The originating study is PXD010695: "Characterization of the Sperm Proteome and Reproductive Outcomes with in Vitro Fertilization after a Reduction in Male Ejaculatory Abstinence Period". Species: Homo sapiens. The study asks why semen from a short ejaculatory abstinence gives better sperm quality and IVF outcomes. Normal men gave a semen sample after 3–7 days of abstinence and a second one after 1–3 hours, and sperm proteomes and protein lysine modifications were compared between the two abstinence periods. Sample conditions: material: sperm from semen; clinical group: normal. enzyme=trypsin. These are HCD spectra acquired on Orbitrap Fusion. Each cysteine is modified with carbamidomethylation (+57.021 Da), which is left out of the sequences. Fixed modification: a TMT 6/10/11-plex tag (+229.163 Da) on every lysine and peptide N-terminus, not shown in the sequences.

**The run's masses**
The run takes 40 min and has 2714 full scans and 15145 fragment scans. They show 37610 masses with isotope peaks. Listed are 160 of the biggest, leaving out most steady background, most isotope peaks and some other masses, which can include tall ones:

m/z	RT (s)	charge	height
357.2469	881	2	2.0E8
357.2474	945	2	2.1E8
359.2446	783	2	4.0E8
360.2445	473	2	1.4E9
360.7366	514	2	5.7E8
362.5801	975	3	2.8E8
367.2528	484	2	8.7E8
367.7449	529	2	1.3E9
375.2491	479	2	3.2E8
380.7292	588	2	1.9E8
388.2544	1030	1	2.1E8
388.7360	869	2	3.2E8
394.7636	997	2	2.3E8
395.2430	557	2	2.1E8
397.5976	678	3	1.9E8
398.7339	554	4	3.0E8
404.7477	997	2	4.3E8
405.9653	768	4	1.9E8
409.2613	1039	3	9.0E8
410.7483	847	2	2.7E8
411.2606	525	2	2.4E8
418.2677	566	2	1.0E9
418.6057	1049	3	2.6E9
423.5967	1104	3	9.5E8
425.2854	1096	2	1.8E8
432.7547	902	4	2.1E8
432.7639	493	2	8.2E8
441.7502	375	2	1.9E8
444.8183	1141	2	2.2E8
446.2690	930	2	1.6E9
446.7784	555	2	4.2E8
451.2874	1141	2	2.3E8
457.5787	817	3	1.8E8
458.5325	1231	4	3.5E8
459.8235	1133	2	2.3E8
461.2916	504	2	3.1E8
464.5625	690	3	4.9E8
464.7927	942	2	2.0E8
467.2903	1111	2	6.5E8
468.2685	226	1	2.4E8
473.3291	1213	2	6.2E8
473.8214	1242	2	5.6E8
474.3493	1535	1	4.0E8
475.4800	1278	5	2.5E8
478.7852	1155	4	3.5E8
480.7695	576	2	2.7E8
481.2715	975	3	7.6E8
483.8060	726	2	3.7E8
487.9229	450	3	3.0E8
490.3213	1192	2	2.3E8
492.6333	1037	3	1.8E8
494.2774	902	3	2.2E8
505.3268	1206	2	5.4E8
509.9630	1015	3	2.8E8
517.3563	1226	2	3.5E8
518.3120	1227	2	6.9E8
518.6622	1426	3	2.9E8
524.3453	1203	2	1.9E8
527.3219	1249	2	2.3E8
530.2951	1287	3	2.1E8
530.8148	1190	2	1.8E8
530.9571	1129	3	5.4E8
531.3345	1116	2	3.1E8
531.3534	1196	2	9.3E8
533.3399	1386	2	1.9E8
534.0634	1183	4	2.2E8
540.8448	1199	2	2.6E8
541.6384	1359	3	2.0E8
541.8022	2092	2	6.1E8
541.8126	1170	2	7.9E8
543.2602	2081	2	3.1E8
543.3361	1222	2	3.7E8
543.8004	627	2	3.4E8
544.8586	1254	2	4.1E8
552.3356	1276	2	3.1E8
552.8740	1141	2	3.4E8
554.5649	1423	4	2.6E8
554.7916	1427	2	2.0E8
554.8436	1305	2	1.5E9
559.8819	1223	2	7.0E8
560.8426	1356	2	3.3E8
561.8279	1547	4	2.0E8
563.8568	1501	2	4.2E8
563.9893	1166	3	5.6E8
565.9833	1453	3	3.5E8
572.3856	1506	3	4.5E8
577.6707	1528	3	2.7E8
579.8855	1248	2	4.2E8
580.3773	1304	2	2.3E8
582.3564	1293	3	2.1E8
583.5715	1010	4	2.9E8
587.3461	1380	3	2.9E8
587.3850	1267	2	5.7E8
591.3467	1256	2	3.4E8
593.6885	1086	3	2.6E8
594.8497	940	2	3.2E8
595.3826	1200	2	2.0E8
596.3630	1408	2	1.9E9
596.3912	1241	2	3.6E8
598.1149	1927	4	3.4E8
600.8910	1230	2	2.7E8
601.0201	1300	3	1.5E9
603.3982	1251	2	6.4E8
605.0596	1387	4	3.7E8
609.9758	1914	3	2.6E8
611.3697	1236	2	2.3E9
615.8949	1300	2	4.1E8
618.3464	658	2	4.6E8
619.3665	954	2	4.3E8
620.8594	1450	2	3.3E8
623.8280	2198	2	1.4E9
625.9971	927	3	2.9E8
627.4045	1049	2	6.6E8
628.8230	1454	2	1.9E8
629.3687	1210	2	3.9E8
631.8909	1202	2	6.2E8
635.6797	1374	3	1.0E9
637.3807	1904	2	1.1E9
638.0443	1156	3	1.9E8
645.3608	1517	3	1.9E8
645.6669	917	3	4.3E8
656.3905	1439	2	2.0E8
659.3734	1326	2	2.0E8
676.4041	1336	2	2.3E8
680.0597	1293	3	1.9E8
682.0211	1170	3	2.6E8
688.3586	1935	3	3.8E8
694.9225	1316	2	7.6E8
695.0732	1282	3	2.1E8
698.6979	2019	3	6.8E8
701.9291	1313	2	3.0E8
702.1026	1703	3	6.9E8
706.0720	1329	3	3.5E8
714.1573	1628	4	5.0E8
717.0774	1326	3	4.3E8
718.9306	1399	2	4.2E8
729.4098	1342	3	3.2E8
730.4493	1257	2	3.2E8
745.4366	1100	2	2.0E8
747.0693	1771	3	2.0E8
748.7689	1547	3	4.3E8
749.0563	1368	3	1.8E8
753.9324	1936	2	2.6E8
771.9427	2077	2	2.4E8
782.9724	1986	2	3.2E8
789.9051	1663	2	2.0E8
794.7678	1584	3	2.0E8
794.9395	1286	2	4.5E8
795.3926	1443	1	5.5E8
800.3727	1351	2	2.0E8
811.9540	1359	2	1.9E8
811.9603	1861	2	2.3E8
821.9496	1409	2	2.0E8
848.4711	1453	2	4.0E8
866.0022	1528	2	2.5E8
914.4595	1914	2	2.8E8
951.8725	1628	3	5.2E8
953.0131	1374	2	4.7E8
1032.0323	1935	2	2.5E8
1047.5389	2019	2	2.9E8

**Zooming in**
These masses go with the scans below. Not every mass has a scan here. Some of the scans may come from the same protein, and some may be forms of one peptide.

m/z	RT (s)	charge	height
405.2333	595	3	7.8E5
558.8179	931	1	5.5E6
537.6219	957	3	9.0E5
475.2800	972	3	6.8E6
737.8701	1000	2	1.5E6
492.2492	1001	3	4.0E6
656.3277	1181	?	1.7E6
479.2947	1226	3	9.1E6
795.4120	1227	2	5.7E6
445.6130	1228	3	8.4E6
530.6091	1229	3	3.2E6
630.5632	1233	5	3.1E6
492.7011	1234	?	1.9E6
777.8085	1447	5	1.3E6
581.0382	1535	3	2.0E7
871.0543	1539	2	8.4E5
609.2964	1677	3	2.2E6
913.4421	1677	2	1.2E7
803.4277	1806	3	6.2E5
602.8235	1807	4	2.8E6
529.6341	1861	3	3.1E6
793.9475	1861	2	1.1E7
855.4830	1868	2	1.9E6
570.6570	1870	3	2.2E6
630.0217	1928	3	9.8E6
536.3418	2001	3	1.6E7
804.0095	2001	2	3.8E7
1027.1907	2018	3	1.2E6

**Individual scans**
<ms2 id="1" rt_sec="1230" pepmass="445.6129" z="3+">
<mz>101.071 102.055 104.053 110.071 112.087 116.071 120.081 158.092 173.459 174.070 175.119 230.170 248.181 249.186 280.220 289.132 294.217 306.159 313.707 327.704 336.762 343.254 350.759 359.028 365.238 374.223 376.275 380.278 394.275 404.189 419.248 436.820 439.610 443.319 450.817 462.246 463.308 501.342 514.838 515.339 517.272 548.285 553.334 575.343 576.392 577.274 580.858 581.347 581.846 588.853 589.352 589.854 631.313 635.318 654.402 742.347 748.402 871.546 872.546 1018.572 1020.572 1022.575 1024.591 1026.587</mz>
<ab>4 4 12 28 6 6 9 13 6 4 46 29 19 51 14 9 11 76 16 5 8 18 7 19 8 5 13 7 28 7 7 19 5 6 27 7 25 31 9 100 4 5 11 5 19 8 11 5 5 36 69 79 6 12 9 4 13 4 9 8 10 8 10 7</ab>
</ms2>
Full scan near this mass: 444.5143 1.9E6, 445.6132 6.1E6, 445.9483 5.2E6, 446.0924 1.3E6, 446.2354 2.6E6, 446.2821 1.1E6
Ion assignments: 175.119 is y1 +R, 306.159 is y2 +M, 548.285 is y4 +LE, 635.318 is y5 +S, 748.402 is y6 +L, 294.217 is b1(2+) +K, 350.759 is b2(2+) +L, 394.275 is b3(2+) +S, 450.817 is b4(2+) +L, 515.339 is b5(2+) +E, 580.858 is b6(2+) +M, 158.092 is y1-NH3, 289.132 is y2-NH3, 439.610 is precursor-H2O(3+), 102.055 is imm E, 104.053 is imm M, 112.087 is imm R-NH3, 230.170 is intact tag
Sequences that fit:
1. KLSLEMR	confident, 99%

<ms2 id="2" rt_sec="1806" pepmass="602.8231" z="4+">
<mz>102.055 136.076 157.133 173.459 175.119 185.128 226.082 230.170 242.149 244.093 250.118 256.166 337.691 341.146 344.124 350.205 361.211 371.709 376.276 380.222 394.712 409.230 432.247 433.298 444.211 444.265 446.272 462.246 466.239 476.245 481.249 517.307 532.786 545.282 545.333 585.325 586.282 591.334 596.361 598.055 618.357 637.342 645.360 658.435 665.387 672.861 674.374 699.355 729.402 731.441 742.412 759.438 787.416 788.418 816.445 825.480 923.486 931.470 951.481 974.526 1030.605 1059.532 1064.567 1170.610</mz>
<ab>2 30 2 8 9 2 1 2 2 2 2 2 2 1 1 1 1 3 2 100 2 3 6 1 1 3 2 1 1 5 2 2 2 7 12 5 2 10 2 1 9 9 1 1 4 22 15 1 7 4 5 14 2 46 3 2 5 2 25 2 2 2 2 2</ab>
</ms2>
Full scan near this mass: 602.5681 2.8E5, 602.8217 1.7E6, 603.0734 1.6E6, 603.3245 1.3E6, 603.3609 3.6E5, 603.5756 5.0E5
Ion assignments: 175.119 is y1 +R, 409.230 is y3 +PH, 759.438 is y6 +PPR, 380.222 is y6(2+), 481.249 is y8(2+) +SD, 545.282 is y9(2+) +Q, 637.342 is y11(2+) +AL, 672.861 is y12(2+) +A, 729.402 is y13(2+) +L, 361.211 is b1 +M, 432.247 is b2 +A, 545.333 is b3 +L, 674.374 is b4 +E, 788.418 is b5 +N, 951.481 is b6 +Y, 1064.567 is b7 +L, 645.360 is y5-NH3, 742.412 is y6-NH3, 371.709 is y6-NH3(2+), 923.486 is a6, 157.133 is int. AL-CO, 185.128 is int. AL, 226.082 is int. EN-H2O, 242.149 is int. LQ, 244.093 is int. EN, 256.166 is int. LAA, 444.211 is int. LQSD, 466.239 is int. DPPR, 585.325 is int. PPRPH, 102.055 is imm E, 136.076 is imm Y, 230.170 is intact tag
Sequences that fit:
1. MALENYLAALQSDPPRPHR	confident, 99%

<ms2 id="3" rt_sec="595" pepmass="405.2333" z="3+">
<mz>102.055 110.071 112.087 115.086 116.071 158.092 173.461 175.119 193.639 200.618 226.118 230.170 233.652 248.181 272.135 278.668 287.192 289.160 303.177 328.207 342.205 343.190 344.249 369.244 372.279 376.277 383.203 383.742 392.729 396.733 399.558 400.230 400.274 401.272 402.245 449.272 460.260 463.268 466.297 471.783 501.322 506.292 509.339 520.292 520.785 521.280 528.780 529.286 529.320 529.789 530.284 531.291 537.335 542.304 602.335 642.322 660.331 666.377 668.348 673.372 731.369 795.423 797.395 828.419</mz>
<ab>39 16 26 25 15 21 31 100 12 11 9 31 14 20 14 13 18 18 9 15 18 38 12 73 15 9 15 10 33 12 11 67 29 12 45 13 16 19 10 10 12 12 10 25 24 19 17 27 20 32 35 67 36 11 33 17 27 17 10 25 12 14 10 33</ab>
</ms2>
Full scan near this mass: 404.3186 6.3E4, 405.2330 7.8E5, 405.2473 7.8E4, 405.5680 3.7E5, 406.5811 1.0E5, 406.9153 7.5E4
Ion assignments: 175.119 is y1 +R, 289.160 is y2 +N, 402.245 is y3 +L, 531.291 is y4 +E, 660.331 is y5 +E, 731.369 is y6 +A, 828.419 is y7 +P, 193.639 is b1(2+) +R, 342.205 is b4(2+) +PAE, 463.268 is b6(2+) +EL, 520.292 is b7(2+) +N, 158.092 is y1-NH3, 272.135 is y2-NH3, 642.322 is y5-H2O, 466.297 is b2-NH3, 233.652 is b2-NH3(2+), 537.335 is b3-NH3, 666.377 is b4-NH3, 795.423 is b5-NH3, 399.558 is precursor-NH3(3+), 102.055 is imm E, 112.087 is imm R-NH3, 230.170 is intact tag
Sequences that fit:
1. RPAEELNR	confident, 99%

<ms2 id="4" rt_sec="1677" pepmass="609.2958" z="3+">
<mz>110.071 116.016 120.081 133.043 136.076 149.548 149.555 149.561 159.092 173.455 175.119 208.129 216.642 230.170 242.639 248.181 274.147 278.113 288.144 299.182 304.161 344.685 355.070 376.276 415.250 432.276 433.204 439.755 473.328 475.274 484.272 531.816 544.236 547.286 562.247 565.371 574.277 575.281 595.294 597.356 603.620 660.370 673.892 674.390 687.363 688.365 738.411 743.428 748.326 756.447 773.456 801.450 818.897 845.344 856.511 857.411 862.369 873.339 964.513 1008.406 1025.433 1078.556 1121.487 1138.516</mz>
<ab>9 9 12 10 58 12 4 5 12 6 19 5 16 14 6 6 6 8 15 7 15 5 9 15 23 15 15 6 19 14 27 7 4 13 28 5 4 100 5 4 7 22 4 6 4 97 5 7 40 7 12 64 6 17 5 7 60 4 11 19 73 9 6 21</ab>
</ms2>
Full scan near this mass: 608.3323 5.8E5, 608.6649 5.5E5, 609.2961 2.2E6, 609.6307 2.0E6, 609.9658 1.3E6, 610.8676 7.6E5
Ion assignments: 175.119 is y1 +R, 304.161 is y2 +E, 433.204 is y3 +E, 562.247 is y4 +E, 748.326 is y5 +W, 862.369 is y6 +N, 1025.433 is y7 +Y, 1138.516 is y8 +L, 415.250 is b2 +GQ, 575.281 is b3 +C, 688.365 is b4 +L, 801.450 is b5 +L, 964.513 is b6 +Y, 1078.556 is b7 +N, 544.236 is y4-H2O, 845.344 is y6-NH3, 1008.406 is y7-NH3, 1121.487 is y8-NH3, 547.286 is a3, 660.370 is a4, 773.456 is a5, 603.620 is precursor-NH3(3+), 278.113 is int. YN, 133.043 is imm C(cam), 136.076 is imm Y, 159.092 is imm W, 230.170 is intact tag
Sequences that fit:
1. GQCLLYNWEEER	confident, 99%

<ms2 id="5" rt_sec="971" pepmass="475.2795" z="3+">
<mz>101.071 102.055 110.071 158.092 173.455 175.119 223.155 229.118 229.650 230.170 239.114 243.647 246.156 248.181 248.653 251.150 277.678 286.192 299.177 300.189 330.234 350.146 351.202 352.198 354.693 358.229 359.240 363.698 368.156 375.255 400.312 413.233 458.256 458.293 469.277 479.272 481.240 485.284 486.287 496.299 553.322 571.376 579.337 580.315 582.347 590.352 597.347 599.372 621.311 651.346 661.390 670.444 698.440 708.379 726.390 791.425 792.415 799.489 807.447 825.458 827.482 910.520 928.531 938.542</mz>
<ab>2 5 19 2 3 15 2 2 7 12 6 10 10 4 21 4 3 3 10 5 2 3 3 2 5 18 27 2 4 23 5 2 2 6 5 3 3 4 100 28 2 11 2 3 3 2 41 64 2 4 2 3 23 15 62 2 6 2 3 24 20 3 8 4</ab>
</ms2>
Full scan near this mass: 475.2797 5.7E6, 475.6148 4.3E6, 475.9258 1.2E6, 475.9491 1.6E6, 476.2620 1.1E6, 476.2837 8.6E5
Ion assignments: 175.119 is y1 +R, 246.156 is y2 +A, 359.240 is y3 +L, 496.299 is y4 +H, 248.653 is y4(2+), 597.347 is y5 +T, 299.177 is y5(2+), 726.390 is y6 +E, 363.698 is y6(2+), 825.458 is y7 +V, 413.233 is y7(2+), 938.542 is y8 +L, 358.229 is b1 +Q, 486.287 is b2 +Q, 599.372 is b3 +L, 698.440 is b4 +V, 827.482 is b5 +E, 928.531 is b6 +T, 158.092 is y1-NH3, 479.272 is y4-NH3, 579.337 is y5-H2O, 580.315 is y5-NH3, 708.379 is y6-H2O, 354.693 is y6-H2O(2+), 807.447 is y7-H2O, 582.347 is b3-NH3, 910.520 is b6-H2O, 330.234 is a1, 458.293 is a2, 571.376 is a3, 670.444 is a4, 799.489 is a5, 469.277 is precursor-H2O(3+), 223.155 is int. HL-CO, 229.118 is int. VE, 239.114 is int. TH, 251.150 is int. HL, 350.146 is int. ETH-H2O, 352.198 is int. THL, 368.156 is int. ETH, 481.240 is int. ETHL, 101.071 is imm Q, 102.055 is imm E, 110.071 is imm H, 230.170 is intact tag
Sequences that fit:
1. QQLVETHLAR	confident, 99%

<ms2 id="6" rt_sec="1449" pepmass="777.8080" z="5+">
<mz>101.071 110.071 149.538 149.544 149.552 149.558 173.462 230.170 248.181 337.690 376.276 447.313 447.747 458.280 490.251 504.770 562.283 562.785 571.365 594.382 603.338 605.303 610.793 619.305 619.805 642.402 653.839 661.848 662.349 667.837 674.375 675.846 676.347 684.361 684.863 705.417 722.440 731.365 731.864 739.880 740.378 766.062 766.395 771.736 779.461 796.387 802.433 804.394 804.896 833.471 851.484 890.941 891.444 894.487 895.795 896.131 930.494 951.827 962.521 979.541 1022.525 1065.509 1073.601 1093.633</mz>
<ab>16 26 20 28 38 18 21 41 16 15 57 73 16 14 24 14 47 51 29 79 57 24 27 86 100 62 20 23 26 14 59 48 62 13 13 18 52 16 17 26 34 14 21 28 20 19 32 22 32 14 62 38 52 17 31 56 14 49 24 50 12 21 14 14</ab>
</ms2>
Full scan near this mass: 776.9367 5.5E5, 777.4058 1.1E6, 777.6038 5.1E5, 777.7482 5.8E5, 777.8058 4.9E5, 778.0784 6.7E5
Ion assignments: 731.365 is y11(2+), 890.941 is y13(2+) +YR, 1065.509 is y16(2+) +PHD, 895.795 is y19(3+) +PTK, 951.827 is y21(3+) +PA, 490.251 is b2 +ME, 603.338 is b3 +L, 674.375 is b4 +A, 802.433 is b5 +Q, 930.494 is b7 +AG, 101.071 is imm Q, 110.071 is imm H, 230.170 is intact tag, 731.864 is y11(2+) isotope, 891.444 is y13(2+) isotope, 896.131 is y19(3+) isotope
Sequences that fit:
1. MELAQAGTPAPTKPHDYRQEQPETFWIQR via the M+1 peak	fairly confident, 90%

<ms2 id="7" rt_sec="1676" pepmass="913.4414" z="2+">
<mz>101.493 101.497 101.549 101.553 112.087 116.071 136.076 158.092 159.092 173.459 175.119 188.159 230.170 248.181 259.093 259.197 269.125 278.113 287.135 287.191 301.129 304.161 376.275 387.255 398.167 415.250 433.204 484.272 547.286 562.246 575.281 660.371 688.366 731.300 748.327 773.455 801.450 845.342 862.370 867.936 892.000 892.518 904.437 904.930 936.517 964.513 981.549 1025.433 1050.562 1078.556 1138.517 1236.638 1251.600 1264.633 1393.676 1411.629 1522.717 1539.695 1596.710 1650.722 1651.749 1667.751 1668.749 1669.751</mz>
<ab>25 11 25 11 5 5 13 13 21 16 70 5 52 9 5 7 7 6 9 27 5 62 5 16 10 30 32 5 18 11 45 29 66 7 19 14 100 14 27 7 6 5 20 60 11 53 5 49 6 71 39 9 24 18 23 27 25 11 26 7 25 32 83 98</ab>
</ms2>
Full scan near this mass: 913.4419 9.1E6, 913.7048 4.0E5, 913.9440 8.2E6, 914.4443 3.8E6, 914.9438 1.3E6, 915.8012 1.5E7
The same neutral mass as scan 4, at another charge and at about the same time. Recurring here: scan 4's y1, y2, y3, y4, y5, y6, y7 and y8.
Ion assignments: 175.119 is y1 +R, 304.161 is y2 +E, 433.204 is y3 +E, 562.246 is y4 +E, 748.327 is y5 +W, 862.370 is y6 +N, 1025.433 is y7 +Y, 1138.517 is y8 +L, 1251.600 is y9 +L, 1411.629 is y10 +C, 1539.695 is y11 +Q, 287.191 is b1 +G, 415.250 is b2 +Q, 575.281 is b3 +C, 688.366 is b4 +L, 801.450 is b5 +L, 964.513 is b6 +Y, 1078.556 is b7 +N, 1264.633 is b8 +W, 1393.676 is b9 +E, 1522.717 is b10 +E, 1651.749 is b11 +E, 158.092 is y1-NH3, 287.135 is y2-NH3, 731.300 is y5-NH3, 845.342 is y6-NH3, 259.197 is a1, 387.255 is a2, 547.286 is a3, 660.371 is a4, 773.455 is a5, 936.517 is a6, 1050.562 is a7, 1236.638 is a8, 904.437 is precursor-H2O(2+), 904.930 is precursor-NH3(2+), 259.093 is int. EE, 278.113 is int. YN, 301.129 is int. NW, 112.087 is imm R-NH3, 136.076 is imm Y, 159.092 is imm W, 230.170 is intact tag
Sequences that fit:
1. GQCLLYNWEEER	confident, 99%

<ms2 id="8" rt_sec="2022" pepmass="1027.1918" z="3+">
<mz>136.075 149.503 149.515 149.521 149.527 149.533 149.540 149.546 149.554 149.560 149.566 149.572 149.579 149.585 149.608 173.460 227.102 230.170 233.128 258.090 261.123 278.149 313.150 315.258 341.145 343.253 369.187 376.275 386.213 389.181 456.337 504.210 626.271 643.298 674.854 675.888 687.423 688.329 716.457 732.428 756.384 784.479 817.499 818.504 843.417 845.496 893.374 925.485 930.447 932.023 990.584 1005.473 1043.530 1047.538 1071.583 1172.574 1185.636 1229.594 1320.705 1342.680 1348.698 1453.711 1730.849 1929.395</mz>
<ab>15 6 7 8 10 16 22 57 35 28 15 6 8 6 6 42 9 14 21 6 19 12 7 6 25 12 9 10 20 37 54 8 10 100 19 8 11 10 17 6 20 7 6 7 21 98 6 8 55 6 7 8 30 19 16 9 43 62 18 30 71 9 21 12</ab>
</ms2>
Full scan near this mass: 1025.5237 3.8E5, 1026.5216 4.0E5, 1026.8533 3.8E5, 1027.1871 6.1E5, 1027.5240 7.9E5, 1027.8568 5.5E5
Ion assignments: 386.213 is y4, 643.298 is y6 +PC, 756.384 is y7 +L, 843.417 is y8 +S, 930.447 is y9 +S, 1043.530 is y10 +I, 1172.574 is y11 +E, 1229.594 is y12 +G, 1342.680 is y13 +L, 1730.849 is y16 +PYQ, 343.253 is b1 +L, 456.337 is b2 +L, 716.457 is b4 +PY, 845.496 is b5 +E, 1071.583 is b7 +PE, 1185.636 is b8 +N, 1348.698 is b9 +Y, 369.187 is y4-NH3, 626.271 is y6-NH3, 1453.711 is y14-NH3, 315.258 is a1, 817.499 is a5, 1320.705 is a9, 227.102 is int. EP, 233.128 is int. PY-CO, 258.090 is int. PC, 261.123 is int. PY, 341.145 is int. PEN, 389.181 is int. PYQ, 504.210 is int. PENY, 688.329 is int. PYQLGE, 136.075 is imm Y, 230.170 is intact tag, 818.504 is a5 isotope
Sequences that fit:
1. LLPYEPENYPYQLGEISSLPCPGGR via the M+1 peak	confident, 99%

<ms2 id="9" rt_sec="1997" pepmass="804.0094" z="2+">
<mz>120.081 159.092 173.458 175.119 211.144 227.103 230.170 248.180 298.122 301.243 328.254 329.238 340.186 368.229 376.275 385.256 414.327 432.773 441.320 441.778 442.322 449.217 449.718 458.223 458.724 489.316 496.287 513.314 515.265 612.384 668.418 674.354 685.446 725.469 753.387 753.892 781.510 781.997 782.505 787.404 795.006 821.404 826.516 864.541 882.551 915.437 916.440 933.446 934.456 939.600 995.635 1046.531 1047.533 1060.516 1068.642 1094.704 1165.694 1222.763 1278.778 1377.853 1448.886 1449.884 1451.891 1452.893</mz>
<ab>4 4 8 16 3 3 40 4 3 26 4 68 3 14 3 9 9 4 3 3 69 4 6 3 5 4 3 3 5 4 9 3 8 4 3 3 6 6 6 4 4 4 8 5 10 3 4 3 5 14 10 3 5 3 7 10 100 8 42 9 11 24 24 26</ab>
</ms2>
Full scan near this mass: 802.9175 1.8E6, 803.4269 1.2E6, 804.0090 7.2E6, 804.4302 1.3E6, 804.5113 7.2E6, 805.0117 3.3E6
Ion assignments: 175.119 is y1 +R, 385.256 is y3 +PL, 513.314 is y4 +Q, 612.384 is y5 +V, 725.469 is y6 +L, 826.516 is y7 +T, 939.600 is y8 +L, 1068.642 is y9 +E, 1165.694 is y10 +P, 1278.778 is y11 +L, 329.238 is b1 +V, 442.322 is b2 +L, 668.418 is b4 +PE, 781.510 is b5 +L, 882.551 is b6 +T, 995.635 is b7 +L, 1094.704 is b8 +V, 1222.763 is b9 +Q, 368.229 is y3-NH3, 496.287 is y4-NH3, 864.541 is b6-H2O, 301.243 is a1, 414.327 is a2, 795.006 is precursor-H2O(2+), 211.144 is int. LP, 227.103 is int. PE, 340.186 is int. LPE, 230.170 is intact tag
Sequences that fit:
1. VLPELTLVQPLR	confident, 99%

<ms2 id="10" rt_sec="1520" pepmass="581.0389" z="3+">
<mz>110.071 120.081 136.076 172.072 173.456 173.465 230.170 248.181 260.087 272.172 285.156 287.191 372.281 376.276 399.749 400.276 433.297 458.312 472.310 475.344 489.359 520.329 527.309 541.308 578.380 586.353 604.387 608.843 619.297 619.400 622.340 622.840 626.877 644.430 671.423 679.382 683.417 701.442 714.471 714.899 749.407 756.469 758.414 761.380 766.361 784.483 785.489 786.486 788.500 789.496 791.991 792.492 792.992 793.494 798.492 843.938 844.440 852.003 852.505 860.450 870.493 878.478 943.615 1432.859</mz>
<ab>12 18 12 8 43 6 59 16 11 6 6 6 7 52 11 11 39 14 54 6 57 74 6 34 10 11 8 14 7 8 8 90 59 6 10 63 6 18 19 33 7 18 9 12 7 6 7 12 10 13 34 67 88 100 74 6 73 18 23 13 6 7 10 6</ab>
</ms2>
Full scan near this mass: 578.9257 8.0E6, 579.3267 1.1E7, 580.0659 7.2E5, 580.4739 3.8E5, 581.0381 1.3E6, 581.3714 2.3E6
Ion assignments: 376.276 is y1 +K, 489.359 is y2 +I, 604.387 is y3 +D, 701.442 is y4 +P, 798.492 is y5 +P, 399.749 is y5(2+), 578.380 is y6(2+) +K, 671.423 is y7(2+) +W, 287.191 is b1 +G, 400.276 is b2 +L, 586.353 is b3 +W, 943.615 is b4 +K, 472.310 is b4(2+), 626.877 is b7(2+) +PPD, 683.417 is b8(2+) +I, 372.281 is a2, 230.170 is intact tag
Sequences that fit:
1. GLWKPPDIK	confident, 99%

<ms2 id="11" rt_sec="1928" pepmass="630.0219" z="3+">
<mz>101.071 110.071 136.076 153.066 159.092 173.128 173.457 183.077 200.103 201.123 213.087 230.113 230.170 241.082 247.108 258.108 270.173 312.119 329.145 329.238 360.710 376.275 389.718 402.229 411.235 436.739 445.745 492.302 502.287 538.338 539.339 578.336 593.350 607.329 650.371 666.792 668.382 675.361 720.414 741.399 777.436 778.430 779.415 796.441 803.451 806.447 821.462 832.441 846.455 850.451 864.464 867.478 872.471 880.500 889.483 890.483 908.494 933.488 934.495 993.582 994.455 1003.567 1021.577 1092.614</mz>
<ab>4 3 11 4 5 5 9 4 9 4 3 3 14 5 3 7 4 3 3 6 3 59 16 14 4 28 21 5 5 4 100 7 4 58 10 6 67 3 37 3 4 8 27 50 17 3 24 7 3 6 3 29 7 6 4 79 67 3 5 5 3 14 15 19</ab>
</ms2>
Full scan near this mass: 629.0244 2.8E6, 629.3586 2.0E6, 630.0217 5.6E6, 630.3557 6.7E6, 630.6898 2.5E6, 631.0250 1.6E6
Ion assignments: 376.275 is y1 +K, 539.339 is y2 +Y, 270.173 is y2(2+), 668.382 is y3 +E, 796.441 is y4 +Q, 867.478 is y5 +A, 329.238 is b1 +V, 492.302 is b2 +Y, 607.329 is b3 +D, 720.414 is b4 +L, 821.462 is b5 +T, 908.494 is b6 +S, 1021.577 is b7 +L, 1092.614 is b8 +A, 650.371 is y3-H2O, 778.430 is y4-H2O, 779.415 is y4-NH3, 389.718 is y4-H2O(2+), 850.451 is y5-NH3, 803.451 is b5-H2O, 890.483 is b6-H2O, 1003.567 is b7-H2O, 880.500 is a6, 993.582 is a7, 173.128 is int. SL-CO, 200.103 is int. AQ, 201.123 is int. SL, 230.113 is int. QE-CO, 258.108 is int. QE, 329.145 is int. AQE, 101.071 is imm Q, 136.076 is imm Y, 230.170 is intact tag
Sequences that fit:
1. VYDLTSLAQEYK	confident, 99%

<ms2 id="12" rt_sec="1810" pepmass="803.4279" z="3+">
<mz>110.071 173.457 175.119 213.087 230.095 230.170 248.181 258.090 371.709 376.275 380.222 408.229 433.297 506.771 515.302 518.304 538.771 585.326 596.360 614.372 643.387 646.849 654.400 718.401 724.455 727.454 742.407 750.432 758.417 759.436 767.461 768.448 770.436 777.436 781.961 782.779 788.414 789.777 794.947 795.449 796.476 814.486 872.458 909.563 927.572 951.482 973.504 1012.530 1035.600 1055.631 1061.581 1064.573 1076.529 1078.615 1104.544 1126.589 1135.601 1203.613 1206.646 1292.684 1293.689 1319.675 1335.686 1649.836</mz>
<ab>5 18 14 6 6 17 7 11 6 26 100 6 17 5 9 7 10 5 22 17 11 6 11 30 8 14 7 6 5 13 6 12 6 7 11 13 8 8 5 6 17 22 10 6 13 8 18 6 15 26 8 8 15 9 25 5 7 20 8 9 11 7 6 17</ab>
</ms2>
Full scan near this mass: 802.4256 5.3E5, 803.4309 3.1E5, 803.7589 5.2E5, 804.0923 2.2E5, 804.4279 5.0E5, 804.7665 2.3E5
Same neutral mass as scan 2, at another charge and at about the same time. Recurring here: scan 2's b5, b6, b7, y1, y6 and y6(2+).
Ion assignments: 175.119 is y1 +R, 759.436 is y6, 380.222 is y6(2+), 788.414 is b5, 951.482 is b6 +Y, 1064.573 is b7 +L, 1135.601 is b8 +A, 1206.646 is b9 +A, 1649.836 is b13, 742.407 is y6-NH3, 371.709 is y6-NH3(2+), 585.326 is int. PPRPH, 110.071 is imm H, 230.170 is intact tag
Sequences that fit:
1. MALENYLAALQSDPPRPHR	fairly confident, 90%

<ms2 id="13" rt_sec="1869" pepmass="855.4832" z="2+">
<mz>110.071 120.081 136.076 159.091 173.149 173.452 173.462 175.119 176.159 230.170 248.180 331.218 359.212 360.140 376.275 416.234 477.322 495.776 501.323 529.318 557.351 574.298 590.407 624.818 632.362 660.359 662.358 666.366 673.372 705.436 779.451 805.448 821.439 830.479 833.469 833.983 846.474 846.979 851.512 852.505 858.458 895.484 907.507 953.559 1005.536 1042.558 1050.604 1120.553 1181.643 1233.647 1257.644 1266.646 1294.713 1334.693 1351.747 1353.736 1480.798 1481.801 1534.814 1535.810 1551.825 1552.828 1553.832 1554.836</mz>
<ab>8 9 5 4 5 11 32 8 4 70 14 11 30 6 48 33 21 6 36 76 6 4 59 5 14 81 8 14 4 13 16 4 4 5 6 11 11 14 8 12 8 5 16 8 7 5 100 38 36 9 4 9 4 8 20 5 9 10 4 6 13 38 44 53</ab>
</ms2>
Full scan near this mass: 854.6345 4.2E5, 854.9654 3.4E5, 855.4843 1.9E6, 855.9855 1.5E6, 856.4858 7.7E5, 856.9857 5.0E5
Ion assignments: 376.275 is y1 +K, 477.322 is y2 +T, 590.407 is y3 +L, 705.436 is y4 +D, 852.505 is y5 +F, 1050.604 is y7 +PT, 1181.643 is y8 +M, 1351.747 is y10 +GI, 359.212 is b1 +E, 416.234 is b2 +G, 529.318 is b3 +I, 660.359 is b4 +M, 858.458 is b6 +PT, 1005.536 is b7 +F, 1120.553 is b8 +D, 1233.647 is b9 +L, 1334.693 is b10 +T, 331.218 is a1, 501.323 is a3, 632.362 is a4, 846.474 is precursor-H2O(2+), 120.081 is imm F, 230.170 is intact tag, 846.979 is precursor-H2O(2+) isotope
Sequences that fit:
1. EGIMPTFDLTK	confident, 99%

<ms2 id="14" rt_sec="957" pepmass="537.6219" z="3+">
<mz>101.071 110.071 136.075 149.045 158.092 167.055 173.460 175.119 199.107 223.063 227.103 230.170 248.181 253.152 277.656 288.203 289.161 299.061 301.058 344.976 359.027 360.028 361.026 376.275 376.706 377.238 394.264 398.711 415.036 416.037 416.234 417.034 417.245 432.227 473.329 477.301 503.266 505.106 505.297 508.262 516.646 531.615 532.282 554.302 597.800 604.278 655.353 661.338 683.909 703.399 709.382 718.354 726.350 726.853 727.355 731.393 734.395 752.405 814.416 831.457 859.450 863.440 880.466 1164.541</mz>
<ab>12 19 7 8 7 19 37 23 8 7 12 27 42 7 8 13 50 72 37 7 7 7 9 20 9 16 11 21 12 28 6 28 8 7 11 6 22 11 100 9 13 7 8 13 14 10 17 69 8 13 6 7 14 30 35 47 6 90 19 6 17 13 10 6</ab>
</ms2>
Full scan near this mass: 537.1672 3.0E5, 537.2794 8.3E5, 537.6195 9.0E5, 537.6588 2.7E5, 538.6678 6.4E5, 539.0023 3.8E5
Ion assignments: 175.119 is y1 +R, 288.203 is y2 +I, 417.245 is y3 +E, 554.302 is y4 +H, 277.656 is y4(2+), 655.353 is y5 +T, 752.405 is y6 +P, 376.706 is y6(2+), 880.466 is y7 +Q, 377.238 is b1 +F, 505.297 is b2 +Q, 731.393 is b4 +PE, 859.450 is b5 +Q, 158.092 is y1-NH3, 734.395 is y6-H2O, 863.440 is y7-NH3, 432.227 is y7-NH3(2+), 477.301 is a2, 703.399 is a4, 831.457 is a5, 531.615 is precursor-H2O(3+), 101.071 is imm Q, 110.071 is imm H, 230.170 is intact tag
Sequences that fit:
1. FQPEQPTHEIR	confident, 99%

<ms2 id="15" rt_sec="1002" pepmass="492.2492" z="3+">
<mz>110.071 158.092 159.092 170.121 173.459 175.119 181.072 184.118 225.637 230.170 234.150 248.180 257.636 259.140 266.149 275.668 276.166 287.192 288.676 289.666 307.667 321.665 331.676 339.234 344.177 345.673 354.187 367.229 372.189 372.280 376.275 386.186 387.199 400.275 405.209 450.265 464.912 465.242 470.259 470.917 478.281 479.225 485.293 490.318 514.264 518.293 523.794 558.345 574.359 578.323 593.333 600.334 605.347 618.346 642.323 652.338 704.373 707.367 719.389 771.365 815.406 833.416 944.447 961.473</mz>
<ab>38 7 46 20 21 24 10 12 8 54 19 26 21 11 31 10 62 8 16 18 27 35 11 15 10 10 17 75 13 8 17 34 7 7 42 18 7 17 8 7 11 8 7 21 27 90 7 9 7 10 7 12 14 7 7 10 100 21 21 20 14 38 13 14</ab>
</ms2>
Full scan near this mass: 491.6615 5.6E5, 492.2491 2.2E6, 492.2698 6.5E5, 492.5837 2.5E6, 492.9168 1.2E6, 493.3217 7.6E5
Ion assignments: 175.119 is y1 +R, 276.166 is y2 +T, 405.209 is y3 +E, 518.293 is y4 +L, 704.373 is y5 +W, 833.416 is y6 +E, 961.473 is y7 +Q, 367.229 is b1 +H, 184.118 is b1(2+), 514.264 is b2 +M[Oxidation], 257.636 is b2(2+), 642.323 is b3 +Q, 321.665 is b3(2+), 771.365 is b4 +E, 386.186 is b4(2+), 479.225 is b5(2+) +W, 158.092 is y1-NH3, 259.140 is y2-NH3, 387.199 is y3-H2O, 344.177 is y5-NH3(2+), 815.406 is y6-H2O, 944.447 is y7-NH3, 450.265 is b2-CH4SO, 578.323 is b3-CH4SO, 707.367 is b4-CH4SO, 339.234 is a1, 470.917 is precursor-CH4SO(3+), 110.071 is imm H, 159.092 is imm W, 230.170 is intact tag
Sequences that fit:
1. HM[Oxidation]QEWLETR	confident, 99%

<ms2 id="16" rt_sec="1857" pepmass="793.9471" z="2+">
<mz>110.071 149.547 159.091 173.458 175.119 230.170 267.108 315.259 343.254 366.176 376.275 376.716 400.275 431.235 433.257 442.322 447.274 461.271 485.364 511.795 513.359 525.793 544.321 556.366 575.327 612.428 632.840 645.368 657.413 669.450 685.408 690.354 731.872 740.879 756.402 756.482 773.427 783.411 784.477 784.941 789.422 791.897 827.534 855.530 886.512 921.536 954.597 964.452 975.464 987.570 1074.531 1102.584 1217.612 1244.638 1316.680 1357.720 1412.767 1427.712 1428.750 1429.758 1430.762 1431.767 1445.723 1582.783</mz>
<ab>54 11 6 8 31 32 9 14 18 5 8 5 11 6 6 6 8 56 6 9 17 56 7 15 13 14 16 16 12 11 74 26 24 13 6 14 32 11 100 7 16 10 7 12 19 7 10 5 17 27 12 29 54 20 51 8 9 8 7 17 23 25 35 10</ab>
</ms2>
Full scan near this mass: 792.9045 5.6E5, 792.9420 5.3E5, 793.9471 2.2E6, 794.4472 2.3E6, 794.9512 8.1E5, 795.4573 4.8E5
Ion assignments: 175.119 is y1 +R, 975.464 is y8, 1074.531 is y9 +V, 1244.638 is y11 +GL, 343.254 is b1 +L, 400.275 is b2 +G, 513.359 is b3 +L, 612.428 is b4 +V, 669.450 is b5 +G, 855.530 is b6 +W, 954.597 is b7 +V, 1412.767 is b11, 315.259 is a1, 485.364 is a3, 827.534 is a6, 784.941 is precursor-H2O(2+), 159.091 is imm W, 230.170 is intact tag
Sequences that fit:
1. LGLVGWVQNTDR	confident, 99%

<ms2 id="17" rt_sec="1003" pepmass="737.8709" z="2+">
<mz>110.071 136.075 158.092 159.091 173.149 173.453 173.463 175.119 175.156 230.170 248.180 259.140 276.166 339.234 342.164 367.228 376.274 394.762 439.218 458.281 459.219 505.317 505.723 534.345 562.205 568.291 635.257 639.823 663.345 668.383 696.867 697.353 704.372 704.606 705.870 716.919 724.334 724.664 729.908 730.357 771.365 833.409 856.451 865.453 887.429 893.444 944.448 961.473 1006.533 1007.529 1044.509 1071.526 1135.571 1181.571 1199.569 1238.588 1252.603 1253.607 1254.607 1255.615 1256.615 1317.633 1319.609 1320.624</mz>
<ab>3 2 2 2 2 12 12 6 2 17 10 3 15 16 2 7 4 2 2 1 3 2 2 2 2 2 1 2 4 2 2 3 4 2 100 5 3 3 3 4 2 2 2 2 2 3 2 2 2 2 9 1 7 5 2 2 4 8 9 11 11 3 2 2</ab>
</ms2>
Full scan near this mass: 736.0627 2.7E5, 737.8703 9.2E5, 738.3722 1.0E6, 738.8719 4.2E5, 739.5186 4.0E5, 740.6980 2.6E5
Same neutral mass as scan 15, in a different charge state and at about the same time. Shared peaks include scan 15's b1, b4, y1, y2, y5, y6 and y7.
Ion assignments: 175.119 is y1 +R, 276.166 is y2 +T, 704.372 is y5 +WLE, 833.409 is y6 +E, 961.473 is y7 +Q, 367.228 is b1 +H, 771.365 is b4 +M[Oxidation]QE, 1199.569 is b7 +WLE, 158.092 is y1-NH3, 259.140 is y2-NH3, 944.448 is y7-NH3, 1044.509 is y8-CH4SO, 893.444 is b5-CH4SO, 1006.533 is b6-CH4SO, 1135.571 is b7-CH4SO, 1181.571 is b7-H2O, 339.234 is a1, 705.870 is precursor-CH4SO(2+), 110.071 is imm H, 159.091 is imm W, 230.170 is intact tag, 1007.529 is b6-CH4SO isotope
Sequences that fit:
1. HM[Oxidation]QEWLETR	confident, 99%

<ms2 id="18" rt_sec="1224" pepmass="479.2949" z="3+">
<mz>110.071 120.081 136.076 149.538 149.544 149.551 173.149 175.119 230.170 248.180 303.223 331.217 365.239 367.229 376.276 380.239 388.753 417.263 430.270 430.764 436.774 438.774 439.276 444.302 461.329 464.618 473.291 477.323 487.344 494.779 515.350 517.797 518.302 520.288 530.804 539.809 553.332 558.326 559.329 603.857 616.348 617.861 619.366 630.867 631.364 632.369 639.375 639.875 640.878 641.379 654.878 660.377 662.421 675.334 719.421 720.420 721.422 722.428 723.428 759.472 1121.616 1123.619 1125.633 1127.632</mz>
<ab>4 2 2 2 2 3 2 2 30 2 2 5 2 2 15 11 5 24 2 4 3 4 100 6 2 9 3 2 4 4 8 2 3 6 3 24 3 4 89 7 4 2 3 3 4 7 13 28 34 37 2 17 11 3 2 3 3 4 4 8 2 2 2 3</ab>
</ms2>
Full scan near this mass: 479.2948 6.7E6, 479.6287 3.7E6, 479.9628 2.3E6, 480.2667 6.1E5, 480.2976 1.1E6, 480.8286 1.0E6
Ion assignments: 376.276 is y1 +K, 388.753 is y4(2+) +PFR, 439.276 is y5(2+) +T, 553.332 is y7(2+) +LD, 331.217 is b1 +T, 444.302 is b2 +L, 559.329 is b3 +D, 660.377 is b4 +T, 530.804 is b7(2+) +PFR, 515.350 is y2-NH3, 662.421 is y3-NH3, 759.472 is y4-NH3, 380.239 is y4-NH3(2+), 430.270 is y5-H2O(2+), 430.764 is y5-NH3(2+), 303.223 is a1, 473.291 is precursor-H2O(3+), 120.081 is imm F, 230.170 is intact tag
Sequences that fit:
1. TLDTPFRK	confident, 98%

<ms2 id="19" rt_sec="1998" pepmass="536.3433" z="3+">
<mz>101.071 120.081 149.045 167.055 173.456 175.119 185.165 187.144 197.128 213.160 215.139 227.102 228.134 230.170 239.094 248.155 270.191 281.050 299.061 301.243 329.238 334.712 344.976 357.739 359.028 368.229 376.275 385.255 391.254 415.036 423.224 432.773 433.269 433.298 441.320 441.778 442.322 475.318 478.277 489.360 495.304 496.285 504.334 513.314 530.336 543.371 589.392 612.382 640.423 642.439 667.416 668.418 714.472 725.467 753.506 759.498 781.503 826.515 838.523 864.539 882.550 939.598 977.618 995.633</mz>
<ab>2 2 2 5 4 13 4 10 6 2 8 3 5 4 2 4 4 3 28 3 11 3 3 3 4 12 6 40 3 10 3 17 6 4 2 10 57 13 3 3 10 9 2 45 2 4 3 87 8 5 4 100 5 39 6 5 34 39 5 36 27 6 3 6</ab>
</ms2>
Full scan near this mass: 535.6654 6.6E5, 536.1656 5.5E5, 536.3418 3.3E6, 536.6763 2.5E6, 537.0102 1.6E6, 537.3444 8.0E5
Same neutral mass as scan 9, in a different charge state and at about the same time. Recurring here: that scan's b7, y1, y3, y4, y5, y6, y7 and y8.
Ion assignments: 175.119 is y1 +R, 385.255 is y3 +PL, 513.314 is y4 +Q, 612.382 is y5 +V, 725.467 is y6 +L, 826.515 is y7 +T, 939.598 is y8 +L, 329.238 is b1 +V, 442.322 is b2 +L, 668.418 is b4 +PE, 781.503 is b5 +L, 882.550 is b6 +T, 995.633 is b7 +L, 270.191 is y2-H2O, 368.229 is y3-NH3, 495.304 is y4-H2O, 496.285 is y4-NH3, 864.539 is b6-H2O, 977.618 is b7-H2O, 301.243 is a1, 640.423 is a4, 753.506 is a5, 530.336 is precursor-H2O(3+), 185.165 is int. LV-CO, 187.144 is int. LT-CO, 197.128 is int. LT-H2O, 213.160 is int. LV, 215.139 is int. LT, 227.102 is int. PE, 228.134 is int. VQ, 101.071 is imm Q, 230.170 is intact tag
Sequences that fit:
1. VLPELTLVQPLR	confident, 99%

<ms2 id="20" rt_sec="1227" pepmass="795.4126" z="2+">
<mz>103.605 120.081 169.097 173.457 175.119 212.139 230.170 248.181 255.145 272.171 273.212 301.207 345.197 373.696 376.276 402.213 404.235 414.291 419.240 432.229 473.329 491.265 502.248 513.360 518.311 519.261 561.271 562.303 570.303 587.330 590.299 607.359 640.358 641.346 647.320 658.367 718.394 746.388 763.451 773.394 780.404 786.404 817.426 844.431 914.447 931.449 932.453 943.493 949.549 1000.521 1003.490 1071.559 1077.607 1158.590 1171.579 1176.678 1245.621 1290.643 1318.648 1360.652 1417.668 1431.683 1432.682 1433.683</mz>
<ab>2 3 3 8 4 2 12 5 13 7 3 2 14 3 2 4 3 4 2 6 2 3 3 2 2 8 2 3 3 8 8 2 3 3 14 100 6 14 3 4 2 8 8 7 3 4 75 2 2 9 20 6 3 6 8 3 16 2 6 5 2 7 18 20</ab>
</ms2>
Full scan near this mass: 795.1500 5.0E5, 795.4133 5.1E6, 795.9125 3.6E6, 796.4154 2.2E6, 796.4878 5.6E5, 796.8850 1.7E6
Ion assignments: 175.119 is y1 +R, 272.171 is y2 +P, 419.240 is y3 +F, 587.330 is y5 +PA, 658.367 is y6 +A, 773.394 is y7 +D, 844.431 is y8 +A, 943.493 is y9 +V, 1000.521 is y10 +G, 1071.559 is y11 +A, 1158.590 is y12 +S, 1245.621 is y13 +S, 345.197 is b1 +D, 432.229 is b2 +S, 519.261 is b3 +S, 590.299 is b4 +A, 647.320 is b5 +G, 746.388 is b6 +V, 817.426 is b7 +A, 932.453 is b8 +D, 1003.490 is b9 +A, 1171.579 is b11 +PA, 1318.648 is b12 +F, 255.145 is y2-NH3, 402.213 is y3-NH3, 570.303 is y5-NH3, 641.346 is y6-NH3, 914.447 is b8-H2O, 404.235 is a2, 491.265 is a3, 562.303 is a4, 718.394 is a6, 786.404 is precursor-H2O(2+), 169.097 is int. AP, 120.081 is imm F, 230.170 is intact tag
Sequences that fit:
1. DSSAGVADAPAFPR	confident, 99%

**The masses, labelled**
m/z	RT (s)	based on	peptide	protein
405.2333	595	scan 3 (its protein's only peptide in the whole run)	RPAEELNR	DDX43 (rests on one peptide)
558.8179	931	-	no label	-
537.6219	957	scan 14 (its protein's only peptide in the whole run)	FQPEQPTHEIR	TSSK4 (rests on one peptide)
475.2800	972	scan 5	QQLVETHLAR	APLP2
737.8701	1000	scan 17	HM[Oxidation]QEWLETR	ACYP1
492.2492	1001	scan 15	HM[Oxidation]QEWLETR	ACYP1
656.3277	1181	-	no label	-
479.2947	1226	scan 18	TLDTPFRK	SPAG8
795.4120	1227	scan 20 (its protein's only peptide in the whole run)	DSSAGVADAPAFPR	CABS1 (rests on one peptide)
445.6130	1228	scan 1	KLSLEMR	ACTL9
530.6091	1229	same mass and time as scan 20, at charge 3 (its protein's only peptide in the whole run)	DSSAGVADAPAFPR	CABS1 (rests on one peptide)
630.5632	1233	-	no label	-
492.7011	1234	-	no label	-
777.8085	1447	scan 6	MELAQAGTPAPTKPHDYRQEQPETFWIQR via the M+1 peak	SPAG8
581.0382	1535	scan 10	GLWKPPDIK	SPAG8
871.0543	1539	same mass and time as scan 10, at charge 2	GLWKPPDIK	SPAG8
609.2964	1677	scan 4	GQCLLYNWEEER	SPAG8
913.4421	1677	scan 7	GQCLLYNWEEER	SPAG8
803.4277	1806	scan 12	MALENYLAALQSDPPRPHR	APLP2
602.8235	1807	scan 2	MALENYLAALQSDPPRPHR	APLP2
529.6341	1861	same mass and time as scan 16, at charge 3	LGLVGWVQNTDR	ACYP1
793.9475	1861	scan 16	LGLVGWVQNTDR	ACYP1
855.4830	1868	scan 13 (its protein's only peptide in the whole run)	EGIMPTFDLTK	PAGE2 (or a close relative) (rests on one peptide)
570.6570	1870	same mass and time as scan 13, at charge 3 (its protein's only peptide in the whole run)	EGIMPTFDLTK	PAGE2 (or a close relative) (rests on one peptide)
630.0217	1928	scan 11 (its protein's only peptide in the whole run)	VYDLTSLAQEYK	CYB5D1 (rests on one peptide)
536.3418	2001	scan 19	VLPELTLVQPLR	ACTL9
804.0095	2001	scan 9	VLPELTLVQPLR	ACTL9
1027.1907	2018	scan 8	LLPYEPENYPYQLGEISSLPCPGGR via the M+1 peak	SPAG8

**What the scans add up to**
- Scans 1, 9 and 19: 2 peptides of Actin-like protein 9 (ACTL9, Q8TC94). These scans cover residues 104-115 and 325-331 of its 416 residues.
- Scans 2, 5 and 12: 2 peptides of Amyloid beta precursor like protein 2 (APLP2, Q06481). These scans cover residues 450-459 and 470-488 of its 763 residues.
- Scans 4, 6, 7, 8, 10 and 18: 5 peptides of Sperm-associated antigen 8 (SPAG8, Q99932). These scans cover residues 257-265, 278-289, 388-416, 428-435 and 450-474 of its 485 residues.
- Scans 15, 16 and 17: 2 peptides of Acylphosphatase-1 (ACYP1, P07311). These scans cover residues 34-45 and 61-69 of its 99 residues.